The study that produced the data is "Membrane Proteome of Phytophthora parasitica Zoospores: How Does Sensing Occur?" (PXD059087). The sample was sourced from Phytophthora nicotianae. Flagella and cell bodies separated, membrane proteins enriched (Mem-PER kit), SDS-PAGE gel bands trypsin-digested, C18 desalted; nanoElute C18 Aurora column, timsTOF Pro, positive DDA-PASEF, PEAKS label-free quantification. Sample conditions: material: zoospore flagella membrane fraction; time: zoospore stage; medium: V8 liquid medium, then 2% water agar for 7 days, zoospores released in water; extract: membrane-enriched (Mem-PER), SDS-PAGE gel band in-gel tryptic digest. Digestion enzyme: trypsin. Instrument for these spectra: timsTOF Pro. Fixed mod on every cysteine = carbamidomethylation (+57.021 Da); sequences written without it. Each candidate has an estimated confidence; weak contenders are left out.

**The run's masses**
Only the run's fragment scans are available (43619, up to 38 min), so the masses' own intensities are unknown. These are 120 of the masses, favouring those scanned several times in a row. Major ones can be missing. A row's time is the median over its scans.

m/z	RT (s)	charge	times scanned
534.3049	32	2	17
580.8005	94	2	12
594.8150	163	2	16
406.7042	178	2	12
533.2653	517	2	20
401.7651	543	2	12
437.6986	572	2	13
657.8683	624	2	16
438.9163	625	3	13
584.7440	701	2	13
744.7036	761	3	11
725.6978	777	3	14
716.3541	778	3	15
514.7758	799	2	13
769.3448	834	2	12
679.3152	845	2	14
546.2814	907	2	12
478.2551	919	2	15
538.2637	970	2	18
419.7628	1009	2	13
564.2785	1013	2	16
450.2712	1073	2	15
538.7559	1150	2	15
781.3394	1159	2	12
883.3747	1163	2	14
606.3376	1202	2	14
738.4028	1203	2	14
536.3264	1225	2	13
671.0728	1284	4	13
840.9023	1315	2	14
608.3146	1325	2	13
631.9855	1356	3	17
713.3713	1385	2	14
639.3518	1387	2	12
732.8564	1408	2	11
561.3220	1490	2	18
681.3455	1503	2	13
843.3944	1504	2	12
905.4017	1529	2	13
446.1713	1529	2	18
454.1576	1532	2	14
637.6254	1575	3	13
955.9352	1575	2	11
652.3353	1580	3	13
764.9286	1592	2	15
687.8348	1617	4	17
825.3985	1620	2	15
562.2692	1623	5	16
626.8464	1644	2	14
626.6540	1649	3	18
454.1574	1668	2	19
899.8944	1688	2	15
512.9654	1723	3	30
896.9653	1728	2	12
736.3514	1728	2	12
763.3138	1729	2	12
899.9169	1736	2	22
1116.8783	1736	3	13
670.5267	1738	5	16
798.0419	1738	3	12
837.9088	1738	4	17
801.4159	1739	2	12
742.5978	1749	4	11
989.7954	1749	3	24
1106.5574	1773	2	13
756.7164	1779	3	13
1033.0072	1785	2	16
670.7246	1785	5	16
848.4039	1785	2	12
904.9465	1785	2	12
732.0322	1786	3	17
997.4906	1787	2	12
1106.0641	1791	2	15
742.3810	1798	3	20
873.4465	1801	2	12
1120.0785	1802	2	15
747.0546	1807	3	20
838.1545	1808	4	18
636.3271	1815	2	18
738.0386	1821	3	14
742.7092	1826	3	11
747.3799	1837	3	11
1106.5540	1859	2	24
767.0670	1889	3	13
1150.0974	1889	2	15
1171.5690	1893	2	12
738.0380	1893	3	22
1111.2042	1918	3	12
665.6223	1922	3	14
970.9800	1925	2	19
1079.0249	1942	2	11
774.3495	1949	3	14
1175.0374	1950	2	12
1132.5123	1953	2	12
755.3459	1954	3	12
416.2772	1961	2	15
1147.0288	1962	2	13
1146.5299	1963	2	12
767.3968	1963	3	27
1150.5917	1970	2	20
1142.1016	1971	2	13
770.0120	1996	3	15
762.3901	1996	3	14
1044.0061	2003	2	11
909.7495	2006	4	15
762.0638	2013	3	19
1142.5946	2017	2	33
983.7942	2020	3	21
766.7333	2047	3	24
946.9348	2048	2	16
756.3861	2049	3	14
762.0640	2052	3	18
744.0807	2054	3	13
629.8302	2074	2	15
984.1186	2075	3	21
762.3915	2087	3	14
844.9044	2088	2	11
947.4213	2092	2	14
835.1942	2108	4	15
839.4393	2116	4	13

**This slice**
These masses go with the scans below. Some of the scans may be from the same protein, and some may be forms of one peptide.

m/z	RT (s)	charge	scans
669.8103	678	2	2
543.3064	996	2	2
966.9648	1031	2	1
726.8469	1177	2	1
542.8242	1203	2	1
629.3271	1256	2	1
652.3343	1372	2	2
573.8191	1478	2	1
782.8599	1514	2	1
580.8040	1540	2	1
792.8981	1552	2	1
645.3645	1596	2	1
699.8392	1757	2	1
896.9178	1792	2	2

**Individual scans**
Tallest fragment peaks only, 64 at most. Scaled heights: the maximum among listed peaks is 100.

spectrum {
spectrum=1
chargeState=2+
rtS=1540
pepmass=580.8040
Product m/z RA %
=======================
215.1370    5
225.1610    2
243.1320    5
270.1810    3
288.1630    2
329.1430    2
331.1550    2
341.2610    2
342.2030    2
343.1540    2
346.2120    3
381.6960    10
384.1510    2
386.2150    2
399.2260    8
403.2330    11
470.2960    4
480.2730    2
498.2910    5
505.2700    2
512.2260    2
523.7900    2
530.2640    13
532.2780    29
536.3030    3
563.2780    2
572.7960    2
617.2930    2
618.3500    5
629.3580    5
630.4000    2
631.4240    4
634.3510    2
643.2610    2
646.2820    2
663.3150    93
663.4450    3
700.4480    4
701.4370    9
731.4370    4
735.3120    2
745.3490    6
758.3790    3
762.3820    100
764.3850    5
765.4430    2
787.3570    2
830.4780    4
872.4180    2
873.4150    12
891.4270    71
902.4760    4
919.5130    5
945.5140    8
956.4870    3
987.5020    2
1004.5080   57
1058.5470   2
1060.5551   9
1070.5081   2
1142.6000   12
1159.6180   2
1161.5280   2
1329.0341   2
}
Potential peptides: {"GVLEVMEGQAK": "almost certain, 99%"}
Protein: Intraflagellar Transport Protein 20 (AM587_10017044, W2MKW8)
Matched peaks: b_3+ 270.1810; internal VLE 342.2030; y_3+ 346.2120; y_7++ 381.6960; b_4+ 399.2260; y_4+ 403.2330; a_5+ 470.2960; b_5-H2O+ 480.2730; b_5+ 498.2910; y_5+ 532.2780; y_6-NH3+ 646.2820; y_6+ 663.3150; y_7-NH3+ 745.3490; b_7+ 758.3790; y_7+ 762.3820; y_8-H2O+ 873.4150; y_8+ 891.4270; y_9+ 1004.5080

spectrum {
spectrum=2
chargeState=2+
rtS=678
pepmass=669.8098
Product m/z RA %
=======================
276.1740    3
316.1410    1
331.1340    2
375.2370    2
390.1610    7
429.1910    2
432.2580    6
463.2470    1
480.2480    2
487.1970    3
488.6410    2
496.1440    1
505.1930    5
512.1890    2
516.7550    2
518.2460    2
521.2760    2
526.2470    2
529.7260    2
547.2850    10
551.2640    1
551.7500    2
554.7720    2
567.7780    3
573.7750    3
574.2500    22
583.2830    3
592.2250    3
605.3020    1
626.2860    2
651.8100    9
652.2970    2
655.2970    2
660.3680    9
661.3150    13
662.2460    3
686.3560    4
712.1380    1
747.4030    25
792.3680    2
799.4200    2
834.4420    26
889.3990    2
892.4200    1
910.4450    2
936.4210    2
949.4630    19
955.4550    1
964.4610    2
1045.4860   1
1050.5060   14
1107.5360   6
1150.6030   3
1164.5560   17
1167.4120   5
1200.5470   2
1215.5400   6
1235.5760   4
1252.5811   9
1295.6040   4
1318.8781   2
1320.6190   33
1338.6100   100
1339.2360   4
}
Potential peptides: {"SSGGTDSSLDGVTR": "almost certain, 99%"}
Protein: TRP C-terminal domain-containing protein (AM587_10015618, A0A0W8C8E7)
Matched peaks: y_3+ 375.2370; b_5+ 390.1610; y_4+ 432.2580; b_6+ 505.1930; y_10-H2O++ 516.7550; y_5+ 547.2850; y_12-H2O++ 573.7750; b_7+ 592.2250; y_6+ 660.3680; y_7+ 747.4030; y_8+ 834.4420; y_9+ 949.4630; y_10+ 1050.5060; y_11+ 1107.5360; y_12+ 1164.5560

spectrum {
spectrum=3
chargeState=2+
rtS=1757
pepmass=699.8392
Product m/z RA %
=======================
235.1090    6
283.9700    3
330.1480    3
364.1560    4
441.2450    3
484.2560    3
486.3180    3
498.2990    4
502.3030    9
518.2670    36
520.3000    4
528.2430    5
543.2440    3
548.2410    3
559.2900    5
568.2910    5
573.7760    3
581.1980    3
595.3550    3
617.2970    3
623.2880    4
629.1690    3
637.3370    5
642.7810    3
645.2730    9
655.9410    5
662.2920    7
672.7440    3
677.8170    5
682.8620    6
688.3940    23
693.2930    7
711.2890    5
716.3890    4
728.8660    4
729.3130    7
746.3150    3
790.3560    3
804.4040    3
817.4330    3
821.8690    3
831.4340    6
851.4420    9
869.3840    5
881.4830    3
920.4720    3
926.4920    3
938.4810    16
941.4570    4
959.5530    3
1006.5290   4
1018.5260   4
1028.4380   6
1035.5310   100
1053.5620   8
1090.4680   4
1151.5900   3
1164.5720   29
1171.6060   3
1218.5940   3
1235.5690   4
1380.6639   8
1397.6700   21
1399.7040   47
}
Potential peptides: {"YAEPSYWEVVR": "almost certain, 99%"}
Protein: 28S ribosomal protein S34 (AM587_10005544, A0A0W8DK17)
Matched peaks: b_2+ 235.1090; b_3+ 364.1560; y_4+ 502.3030; y_8++ 518.2670; b_5+ 548.2410; y_9-H2O++ 573.7760; y_5+ 688.3940; b_6-H2O+ 693.2930; b_6+ 711.2890; y_6+ 851.4420; y_7-H2O+ 920.4720; y_7+ 938.4810; y_8+ 1035.5310; y_9+ 1164.5720; y_10-NH3+ 1218.5940

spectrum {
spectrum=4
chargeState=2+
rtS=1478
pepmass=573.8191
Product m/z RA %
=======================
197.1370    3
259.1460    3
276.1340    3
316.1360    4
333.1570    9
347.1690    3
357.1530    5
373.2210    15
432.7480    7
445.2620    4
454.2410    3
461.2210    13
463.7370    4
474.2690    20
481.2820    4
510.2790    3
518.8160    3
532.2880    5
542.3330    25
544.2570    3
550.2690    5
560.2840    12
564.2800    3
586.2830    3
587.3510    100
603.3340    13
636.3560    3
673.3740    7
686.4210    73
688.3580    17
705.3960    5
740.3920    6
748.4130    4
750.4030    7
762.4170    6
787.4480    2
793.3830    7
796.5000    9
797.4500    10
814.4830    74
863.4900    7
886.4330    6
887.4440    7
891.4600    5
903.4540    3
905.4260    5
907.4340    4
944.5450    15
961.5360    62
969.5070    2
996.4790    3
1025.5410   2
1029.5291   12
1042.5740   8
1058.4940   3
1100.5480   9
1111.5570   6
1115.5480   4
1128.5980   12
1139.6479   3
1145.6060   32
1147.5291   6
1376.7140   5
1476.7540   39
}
Potential peptides: {"NAFQVLTPTR": "almost certain, 99%"}
Protein: 28S ribosomal protein S34 (AM587_10005544, A0A0W8DK17)
Matched peaks: internal FQ 276.1340; b_3+ 333.1570; y_3+ 373.2210; b_4+ 461.2210; y_4+ 474.2690; y_8++ 481.2820; a_5+ 532.2880; b_5+ 560.2840; y_5+ 587.3510; b_6+ 673.3740; y_6+ 686.4210; y_7-NH3+ 797.4500; y_7+ 814.4830

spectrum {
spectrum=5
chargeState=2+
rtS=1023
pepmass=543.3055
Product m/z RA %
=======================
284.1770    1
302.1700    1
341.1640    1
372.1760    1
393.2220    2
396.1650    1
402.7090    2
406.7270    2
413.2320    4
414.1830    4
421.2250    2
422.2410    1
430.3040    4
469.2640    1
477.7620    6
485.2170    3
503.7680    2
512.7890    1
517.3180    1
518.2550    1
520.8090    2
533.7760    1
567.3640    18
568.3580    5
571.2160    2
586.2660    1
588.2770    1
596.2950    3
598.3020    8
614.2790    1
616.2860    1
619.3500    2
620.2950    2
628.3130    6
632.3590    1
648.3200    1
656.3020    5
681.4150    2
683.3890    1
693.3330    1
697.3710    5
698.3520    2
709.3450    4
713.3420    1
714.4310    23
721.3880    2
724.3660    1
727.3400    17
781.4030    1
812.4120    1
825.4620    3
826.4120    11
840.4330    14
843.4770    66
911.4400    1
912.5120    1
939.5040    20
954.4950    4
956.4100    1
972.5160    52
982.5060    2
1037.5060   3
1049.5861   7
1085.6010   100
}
Potential peptides: {"LEEFHAIVK": "almost certain, 99%"}
Protein: Intraflagellar Transport Protein 20 (AM587_10017044, W2MKW8)
Matched peaks: b_3+ 372.1760; y_7-H2O++ 413.2320; y_7++ 422.2410; y_4+ 430.3040; y_8-H2O++ 477.7620; internal EFHA 485.2170; y_5+ 567.3640; a_5+ 628.3130; b_5+ 656.3020; y_6+ 714.4310; b_6+ 727.3400; y_7-H2O+ 825.4620; b_7+ 840.4330; y_7+ 843.4770; b_8+ 939.5040; y_8-H2O+ 954.4950; y_8+ 972.5160; precursor+ 1085.6010

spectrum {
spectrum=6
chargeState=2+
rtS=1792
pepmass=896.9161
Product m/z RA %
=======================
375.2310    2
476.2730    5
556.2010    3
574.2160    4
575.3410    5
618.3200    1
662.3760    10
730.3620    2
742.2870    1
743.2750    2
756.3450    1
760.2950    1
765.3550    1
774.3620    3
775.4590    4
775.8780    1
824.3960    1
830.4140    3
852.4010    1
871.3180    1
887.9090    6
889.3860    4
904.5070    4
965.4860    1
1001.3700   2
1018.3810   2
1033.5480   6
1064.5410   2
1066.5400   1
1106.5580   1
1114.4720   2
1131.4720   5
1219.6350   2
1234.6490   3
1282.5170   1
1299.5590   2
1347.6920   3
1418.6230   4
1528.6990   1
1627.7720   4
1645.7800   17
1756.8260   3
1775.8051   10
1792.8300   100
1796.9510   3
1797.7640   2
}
Potential peptides: {"ENSDQWEELSVTKVE": "almost certain, 99%"}
Protein: Ubiquitin-like domain-containing protein (AM587_10015788, W2J5J9)
Matched peaks: y_3+ 375.2310; y_4+ 476.2730; b_5-H2O+ 556.2010; b_5+ 574.2160; y_5+ 575.3410; y_6+ 662.3760; b_6-H2O+ 742.2870; b_6-NH3+ 743.2750; b_6+ 760.2950; b_13-NH3++ 765.3550; y_7+ 775.4590; b_7-H2O+ 871.3180; precursor-H2O++ 887.9090; y_8+ 904.5070; b_8-NH3+ 1001.3700; b_8+ 1018.3810; y_9+ 1033.5480; b_9+ 1131.4720; y_10+ 1219.6350; b_11-H2O+ 1299.5590; y_11+ 1347.6920; b_12+ 1418.6230; b_13-H2O+ 1528.6990; b_14-H2O+ 1627.7720; b_14+ 1645.7800; precursor+ 1792.8300

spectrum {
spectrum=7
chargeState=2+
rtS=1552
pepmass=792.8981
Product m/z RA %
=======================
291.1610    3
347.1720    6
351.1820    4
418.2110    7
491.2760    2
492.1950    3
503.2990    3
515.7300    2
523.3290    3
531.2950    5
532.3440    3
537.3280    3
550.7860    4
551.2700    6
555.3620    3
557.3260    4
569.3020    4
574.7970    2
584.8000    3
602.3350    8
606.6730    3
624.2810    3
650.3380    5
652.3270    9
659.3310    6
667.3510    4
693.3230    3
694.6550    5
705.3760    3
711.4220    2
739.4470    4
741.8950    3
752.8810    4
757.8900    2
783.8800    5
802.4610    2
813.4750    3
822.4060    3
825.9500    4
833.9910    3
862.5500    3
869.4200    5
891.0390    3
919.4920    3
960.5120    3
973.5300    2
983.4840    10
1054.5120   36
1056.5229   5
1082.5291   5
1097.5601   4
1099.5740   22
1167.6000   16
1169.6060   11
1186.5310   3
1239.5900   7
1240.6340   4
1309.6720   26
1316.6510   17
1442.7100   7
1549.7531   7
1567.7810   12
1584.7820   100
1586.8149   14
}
Potential peptides: {"FQAALADYETTVQK": "highly likely, 90%"}
Protein: Tetratricopeptide repeat protein 18 (AM587_10015952, A0A0W8DXD5)
Matched peaks: b_3+ 347.1720; b_4+ 418.2110; a_5+ 503.2990; b_5+ 531.2950; b_6+ 602.3350; y_6+ 705.3760; y_8+ 983.4840; y_9+ 1054.5120; y_10+ 1167.6000; y_12+ 1309.6720

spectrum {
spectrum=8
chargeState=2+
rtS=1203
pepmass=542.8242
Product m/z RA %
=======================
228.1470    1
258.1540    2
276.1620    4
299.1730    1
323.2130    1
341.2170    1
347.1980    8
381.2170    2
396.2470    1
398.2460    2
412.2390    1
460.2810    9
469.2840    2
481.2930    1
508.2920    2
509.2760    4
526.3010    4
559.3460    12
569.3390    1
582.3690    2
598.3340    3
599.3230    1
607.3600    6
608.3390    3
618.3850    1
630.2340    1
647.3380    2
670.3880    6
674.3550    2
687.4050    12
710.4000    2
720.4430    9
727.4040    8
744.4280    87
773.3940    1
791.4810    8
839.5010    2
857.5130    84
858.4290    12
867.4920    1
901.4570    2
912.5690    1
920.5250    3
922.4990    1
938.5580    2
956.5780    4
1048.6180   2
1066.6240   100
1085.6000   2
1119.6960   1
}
Potential peptides: {"QVIGQVLAEK": "almost certain, 99%"}
Protein: Tctex1 domain-containing protein 2 (L914_04919, W2LKP8)
Matched peaks: internal IGQ 299.1730; b_3-H2O+ 323.2130; b_3+ 341.2170; y_3+ 347.1980; b_4-NH3+ 381.2170; b_4+ 398.2460; y_4+ 460.2810; b_5-H2O+ 508.2920; b_5-NH3+ 509.2760; b_5+ 526.3010; y_5+ 559.3460; b_6-H2O+ 607.3600; b_6-NH3+ 608.3390; y_6-NH3+ 670.3880; y_6+ 687.4050; b_7-H2O+ 720.4430; y_7-NH3+ 727.4040; y_7+ 744.4280; b_8-H2O+ 791.4810; y_8-H2O+ 839.5010; y_8+ 857.5130; b_9-H2O+ 920.5250; y_9-H2O+ 938.5580; y_9+ 956.5780

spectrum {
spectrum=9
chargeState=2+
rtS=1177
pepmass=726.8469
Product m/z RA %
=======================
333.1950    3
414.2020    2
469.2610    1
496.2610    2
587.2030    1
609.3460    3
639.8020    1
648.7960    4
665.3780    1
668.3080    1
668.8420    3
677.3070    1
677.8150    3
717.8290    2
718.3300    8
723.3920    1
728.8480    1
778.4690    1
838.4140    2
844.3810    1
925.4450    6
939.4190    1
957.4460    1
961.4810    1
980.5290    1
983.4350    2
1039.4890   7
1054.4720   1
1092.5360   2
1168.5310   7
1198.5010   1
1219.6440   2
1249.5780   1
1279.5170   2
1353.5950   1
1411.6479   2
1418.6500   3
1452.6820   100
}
Potential peptides: {"VGQENSDNLYWK": "almost certain, 99%"}
Protein: Prenyltransferase alpha subunit repeat-containing protein 1 protein (AM587_10015342, A0A0W8CA22)
Matched peaks: y_2+ 333.1950; b_4+ 414.2020; y_3+ 496.2610; y_4+ 609.3460; y_10-H2O++ 639.8020; y_10++ 648.7960; y_11-H2O++ 668.3080; y_11++ 677.3070; precursor-H2O++ 717.8290; precursor-NH3++ 718.3300; y_5+ 723.3920; y_6+ 838.4140; y_7+ 925.4450; b_9-H2O+ 939.4190; b_9+ 957.4460; y_8+ 1039.4890; y_9+ 1168.5310; y_11+ 1353.5950; precursor+ 1452.6820

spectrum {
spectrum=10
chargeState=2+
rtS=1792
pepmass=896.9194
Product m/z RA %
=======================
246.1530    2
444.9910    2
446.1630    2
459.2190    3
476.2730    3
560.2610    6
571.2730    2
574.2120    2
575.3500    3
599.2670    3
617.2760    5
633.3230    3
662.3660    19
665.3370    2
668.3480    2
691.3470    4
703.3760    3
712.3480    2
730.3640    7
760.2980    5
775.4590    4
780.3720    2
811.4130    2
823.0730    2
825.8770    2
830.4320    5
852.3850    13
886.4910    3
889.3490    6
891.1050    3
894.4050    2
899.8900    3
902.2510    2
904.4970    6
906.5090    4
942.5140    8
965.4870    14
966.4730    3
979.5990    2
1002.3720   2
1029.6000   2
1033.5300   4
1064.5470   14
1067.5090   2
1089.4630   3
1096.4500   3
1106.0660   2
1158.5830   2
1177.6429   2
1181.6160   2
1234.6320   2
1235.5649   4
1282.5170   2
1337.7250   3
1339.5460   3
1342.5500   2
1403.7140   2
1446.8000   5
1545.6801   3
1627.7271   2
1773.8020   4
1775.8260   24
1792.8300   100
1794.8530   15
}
Same precursor as scan 6 and at about the same time. The peaks in common include scan 6's b_5+, b_6+, y_4+, y_5+, y_6+, y_7+, y_8+ and y_9+.
Potential peptides: {"ENSDQWEELSVTKVE": "almost certain, 99%"}
Protein: Ubiquitin-like domain-containing protein (AM587_10015788, W2J5J9)
Matched peaks: y_4+ 476.2730; b_5+ 574.2120; y_5+ 575.3500; y_6+ 662.3660; y_11-H2O++ 665.3370; b_6+ 760.2980; y_7+ 775.4590; y_8-H2O+ 886.4910; b_7+ 889.3490; y_8+ 904.4970; y_9+ 1033.5300; precursor+ 1792.8300

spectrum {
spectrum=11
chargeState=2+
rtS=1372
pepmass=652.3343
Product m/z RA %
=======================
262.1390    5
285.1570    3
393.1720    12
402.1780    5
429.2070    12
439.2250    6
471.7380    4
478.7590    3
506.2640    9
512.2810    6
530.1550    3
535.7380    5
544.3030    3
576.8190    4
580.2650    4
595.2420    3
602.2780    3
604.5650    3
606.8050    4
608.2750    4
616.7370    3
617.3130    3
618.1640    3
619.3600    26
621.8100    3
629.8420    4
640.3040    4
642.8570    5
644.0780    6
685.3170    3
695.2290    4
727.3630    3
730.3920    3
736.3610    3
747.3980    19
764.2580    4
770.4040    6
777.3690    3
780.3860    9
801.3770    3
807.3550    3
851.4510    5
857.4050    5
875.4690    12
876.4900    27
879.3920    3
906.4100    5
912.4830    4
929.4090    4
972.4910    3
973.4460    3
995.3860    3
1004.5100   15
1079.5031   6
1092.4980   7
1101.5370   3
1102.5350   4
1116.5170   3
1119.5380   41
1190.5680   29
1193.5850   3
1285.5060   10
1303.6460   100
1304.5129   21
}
Potential peptides: {"IADEQQLLMDK": "almost certain, 99%"}
Protein: Intraflagellar Transport Protein 20 (AM587_10017044, W2MKW8)
Matched peaks: y_2+ 262.1390; y_4+ 506.2640; y_5+ 619.3600; b_6+ 685.3170; y_6-NH3+ 730.3920; y_6+ 747.3980; b_7-H2O+ 780.3860; y_7+ 875.4690; y_8+ 1004.5100; y_9-H2O+ 1101.5370; y_9+ 1119.5380; y_10+ 1190.5680

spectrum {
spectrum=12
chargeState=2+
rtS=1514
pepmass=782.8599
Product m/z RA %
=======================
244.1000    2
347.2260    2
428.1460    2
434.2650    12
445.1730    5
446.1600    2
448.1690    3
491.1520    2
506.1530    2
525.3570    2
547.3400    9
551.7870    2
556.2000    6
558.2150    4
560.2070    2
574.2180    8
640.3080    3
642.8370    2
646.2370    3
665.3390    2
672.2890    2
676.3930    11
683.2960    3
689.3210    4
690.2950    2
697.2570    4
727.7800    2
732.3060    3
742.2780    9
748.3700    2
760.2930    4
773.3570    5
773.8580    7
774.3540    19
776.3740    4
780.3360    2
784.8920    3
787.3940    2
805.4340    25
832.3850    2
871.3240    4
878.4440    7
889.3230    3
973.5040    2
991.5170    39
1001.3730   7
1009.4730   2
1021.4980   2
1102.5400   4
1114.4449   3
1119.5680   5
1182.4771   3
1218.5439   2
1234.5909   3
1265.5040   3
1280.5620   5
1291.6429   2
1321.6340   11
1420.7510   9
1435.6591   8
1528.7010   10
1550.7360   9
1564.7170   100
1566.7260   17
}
Against scan 6, this peptide measures about 228.11 Da lighter. The peaks in common include scan 6's b_5+ and b_6+. Shifted by that mass: that scan's y_5+ to 347.2260 (y_3+ here), y_6+ to 434.2650 (y_4+ here), y_7+ to 547.3400 (y_5+ here), y_8+ to 676.3930 (y_6+ here), y_9+ to 805.4340 (y_7+ here).
Potential peptides: {"ENSDQWEELSVTK": "almost certain, 99%"}
Protein: Ubiquitin-like domain-containing protein (AM587_10015788, W2J5J9)
Matched peaks: y_3+ 347.2260; b_4-H2O+ 428.1460; y_4+ 434.2650; internal WEE 445.1730; b_4+ 446.1600; y_5+ 547.3400; b_5-H2O+ 556.2000; b_5+ 574.2180; y_6+ 676.3930; b_6-H2O+ 742.2780; b_6+ 760.2930; precursor-H2O++ 773.8580; precursor-NH3++ 774.3540; y_7+ 805.4340; b_7-H2O+ 871.3240; b_7+ 889.3230; y_8-H2O+ 973.5040; y_8+ 991.5170; y_9-NH3+ 1102.5400; b_9-NH3+ 1114.4449; y_9+ 1119.5680; y_10+ 1234.5909; y_11+ 1321.6340; y_12+ 1435.6591; precursor+ 1564.7170

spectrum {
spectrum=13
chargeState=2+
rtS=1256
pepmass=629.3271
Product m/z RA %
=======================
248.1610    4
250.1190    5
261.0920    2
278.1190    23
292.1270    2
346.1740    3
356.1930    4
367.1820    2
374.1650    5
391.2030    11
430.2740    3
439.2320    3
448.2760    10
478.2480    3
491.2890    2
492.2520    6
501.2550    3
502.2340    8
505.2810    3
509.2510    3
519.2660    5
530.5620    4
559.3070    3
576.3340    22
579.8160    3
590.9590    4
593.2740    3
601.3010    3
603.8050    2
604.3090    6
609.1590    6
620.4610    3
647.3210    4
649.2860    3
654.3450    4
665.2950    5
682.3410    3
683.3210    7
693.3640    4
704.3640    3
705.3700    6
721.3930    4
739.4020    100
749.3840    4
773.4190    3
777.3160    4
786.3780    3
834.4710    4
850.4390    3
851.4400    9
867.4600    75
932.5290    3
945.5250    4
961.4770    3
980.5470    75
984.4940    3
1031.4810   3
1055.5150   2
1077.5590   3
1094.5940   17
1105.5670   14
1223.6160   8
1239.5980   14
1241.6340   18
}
Potential peptides: {"YNLQYQSLTK": "almost certain, 99%"}
Protein: Intraflagellar Transport Protein 20 (AM587_10017044, W2MKW8)
Matched peaks: y_2+ 248.1610; a_2+ 250.1190; b_2-NH3+ 261.0920; b_2+ 278.1190; internal NLQ 356.1930; b_3-NH3+ 374.1650; b_3+ 391.2030; y_4-H2O+ 430.2740; y_4+ 448.2760; b_4-H2O+ 501.2550; b_4-NH3+ 502.2340; b_4+ 519.2660; y_5-NH3+ 559.3070; y_5+ 576.3340; b_5-NH3+ 665.2950; y_6-H2O+ 721.3930; y_6+ 739.4020; y_7-NH3+ 850.4390; y_7+ 867.4600; y_8+ 980.5470; y_9-NH3+ 1077.5590; y_9+ 1094.5940

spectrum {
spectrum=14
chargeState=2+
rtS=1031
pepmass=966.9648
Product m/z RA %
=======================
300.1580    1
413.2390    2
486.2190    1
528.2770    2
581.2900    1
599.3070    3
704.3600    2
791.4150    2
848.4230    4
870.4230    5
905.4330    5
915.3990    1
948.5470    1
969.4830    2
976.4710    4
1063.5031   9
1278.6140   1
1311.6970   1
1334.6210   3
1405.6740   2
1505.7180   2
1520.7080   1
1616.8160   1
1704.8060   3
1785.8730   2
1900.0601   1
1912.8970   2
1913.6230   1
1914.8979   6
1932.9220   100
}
Potential peptides: {"VEAIDAGDVSAGGSAGSGAK(me)AE": "about even, 50%", "VEAIDAGDVSAGGSAGSGAKAE(me)": "less likely, 30%"}
Protein: Ubiquitin-like domain-containing protein (AM587_10015788, W2J5J9)
Matched peaks (best match): b_3+ 300.1580; b_4+ 413.2390; b_6-H2O+ 581.2900; b_6+ 599.3070; y_8+ 704.3600; y_10+ 848.4230; b_9+ 870.4230; y_11+ 905.4330; y_12+ 976.4710; y_13+ 1063.5031; y_16+ 1334.6210; y_17+ 1405.6740; y_18+ 1520.7080; y_20+ 1704.8060; b_21+ 1785.8730; precursor+ 1932.9220

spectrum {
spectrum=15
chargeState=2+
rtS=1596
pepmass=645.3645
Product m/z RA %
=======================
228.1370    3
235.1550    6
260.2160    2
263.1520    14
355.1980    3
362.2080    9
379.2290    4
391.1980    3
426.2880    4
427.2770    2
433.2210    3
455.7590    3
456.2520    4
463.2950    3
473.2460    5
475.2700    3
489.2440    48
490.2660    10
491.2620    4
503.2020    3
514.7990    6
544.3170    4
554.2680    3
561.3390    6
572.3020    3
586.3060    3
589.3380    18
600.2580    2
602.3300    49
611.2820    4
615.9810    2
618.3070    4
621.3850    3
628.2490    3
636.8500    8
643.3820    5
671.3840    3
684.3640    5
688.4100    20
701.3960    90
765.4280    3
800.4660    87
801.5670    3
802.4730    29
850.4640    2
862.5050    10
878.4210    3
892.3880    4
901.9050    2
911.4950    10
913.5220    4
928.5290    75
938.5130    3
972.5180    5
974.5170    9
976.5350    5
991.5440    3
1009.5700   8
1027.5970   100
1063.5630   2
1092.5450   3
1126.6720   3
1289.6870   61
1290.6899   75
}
Potential peptides: {"YVVQVVIGEQR": "almost certain, 99%"}
Protein: Tctex1 domain-containing protein 2 (L914_04919, W2LKP8)
Matched peaks: internal VQ 228.1370; b_3+ 362.2080; y_8-H2O++ 455.7590; y_8-NH3++ 456.2520; b_4-NH3+ 473.2460; y_4+ 489.2440; b_4+ 490.2660; a_5+ 561.3390; b_5-NH3+ 572.3020; b_5+ 589.3380; y_5+ 602.3300; precursor-NH3++ 636.8500; b_6-NH3+ 671.3840; y_6-NH3+ 684.3640; b_6+ 688.4100; y_6+ 701.3960; y_7+ 800.4660; y_8-NH3+ 911.4950; y_8+ 928.5290; y_9-H2O+ 1009.5700; y_9+ 1027.5970; y_10+ 1126.6720

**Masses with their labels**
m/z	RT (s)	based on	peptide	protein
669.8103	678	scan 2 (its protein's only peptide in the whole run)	SSGGTDSSLDGVTR	TRP C-terminal domain-containing protein (A0A0W8C8E7) (rests on one peptide)
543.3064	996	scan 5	LEEFHAIVK	Intraflagellar Transport Protein 20 (W2MKW8)
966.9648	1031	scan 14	VEAIDAGDVSAGGSAGSGAK(me)AE (site uncertain)	Ubiquitin-like domain-containing protein (W2J5J9)
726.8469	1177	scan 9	VGQENSDNLYWK	Prenyltransferase alpha subunit repeat-containing protein 1 protein (A0A0W8CA22)
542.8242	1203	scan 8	QVIGQVLAEK	Tctex1 domain-containing protein 2 (W2LKP8)
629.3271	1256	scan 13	YNLQYQSLTK	Intraflagellar Transport Protein 20 (W2MKW8)
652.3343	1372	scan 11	IADEQQLLMDK	Intraflagellar Transport Protein 20 (W2MKW8)
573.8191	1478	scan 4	NAFQVLTPTR	28S ribosomal protein S34 (A0A0W8DK17)
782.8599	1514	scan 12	ENSDQWEELSVTK	Ubiquitin-like domain-containing protein (W2J5J9)
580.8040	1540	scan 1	GVLEVMEGQAK	Intraflagellar Transport Protein 20 (W2MKW8)
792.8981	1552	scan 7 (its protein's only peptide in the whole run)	FQAALADYETTVQK	Tetratricopeptide repeat protein 18 (A0A0W8DXD5) (rests on one peptide)
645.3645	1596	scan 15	YVVQVVIGEQR	Tctex1 domain-containing protein 2 (W2LKP8)
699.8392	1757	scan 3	YAEPSYWEVVR	28S ribosomal protein S34 (A0A0W8DK17)
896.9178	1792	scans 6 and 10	ENSDQWEELSVTKVE	Ubiquitin-like domain-containing protein (W2J5J9)

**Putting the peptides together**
- Scans 1, 5, 11 and 13: 4 peptides of Intraflagellar Transport Protein 20 (AM587_10017044, W2MKW8). These scans cover residues 44-63 and 107-127 of its 133 residues.
- Scans 3 and 4: 2 peptides of 28S ribosomal protein S34 (AM587_10005544, A0A0W8DK17). These scans cover residues 10-19 and 35-45 of its 87 residues.
- Scans 6, 10, 12 and 14: 3 peptides of Ubiquitin-like domain-containing protein (AM587_10015788, W2J5J9). These scans cover residues 80-114 of its 114 residues.
- Scans 8 and 15: 2 peptides of Tctex1 domain-containing protein 2 (L914_04919, W2LKP8). These scans cover residues 26-35 and 71-81 of its 122 residues.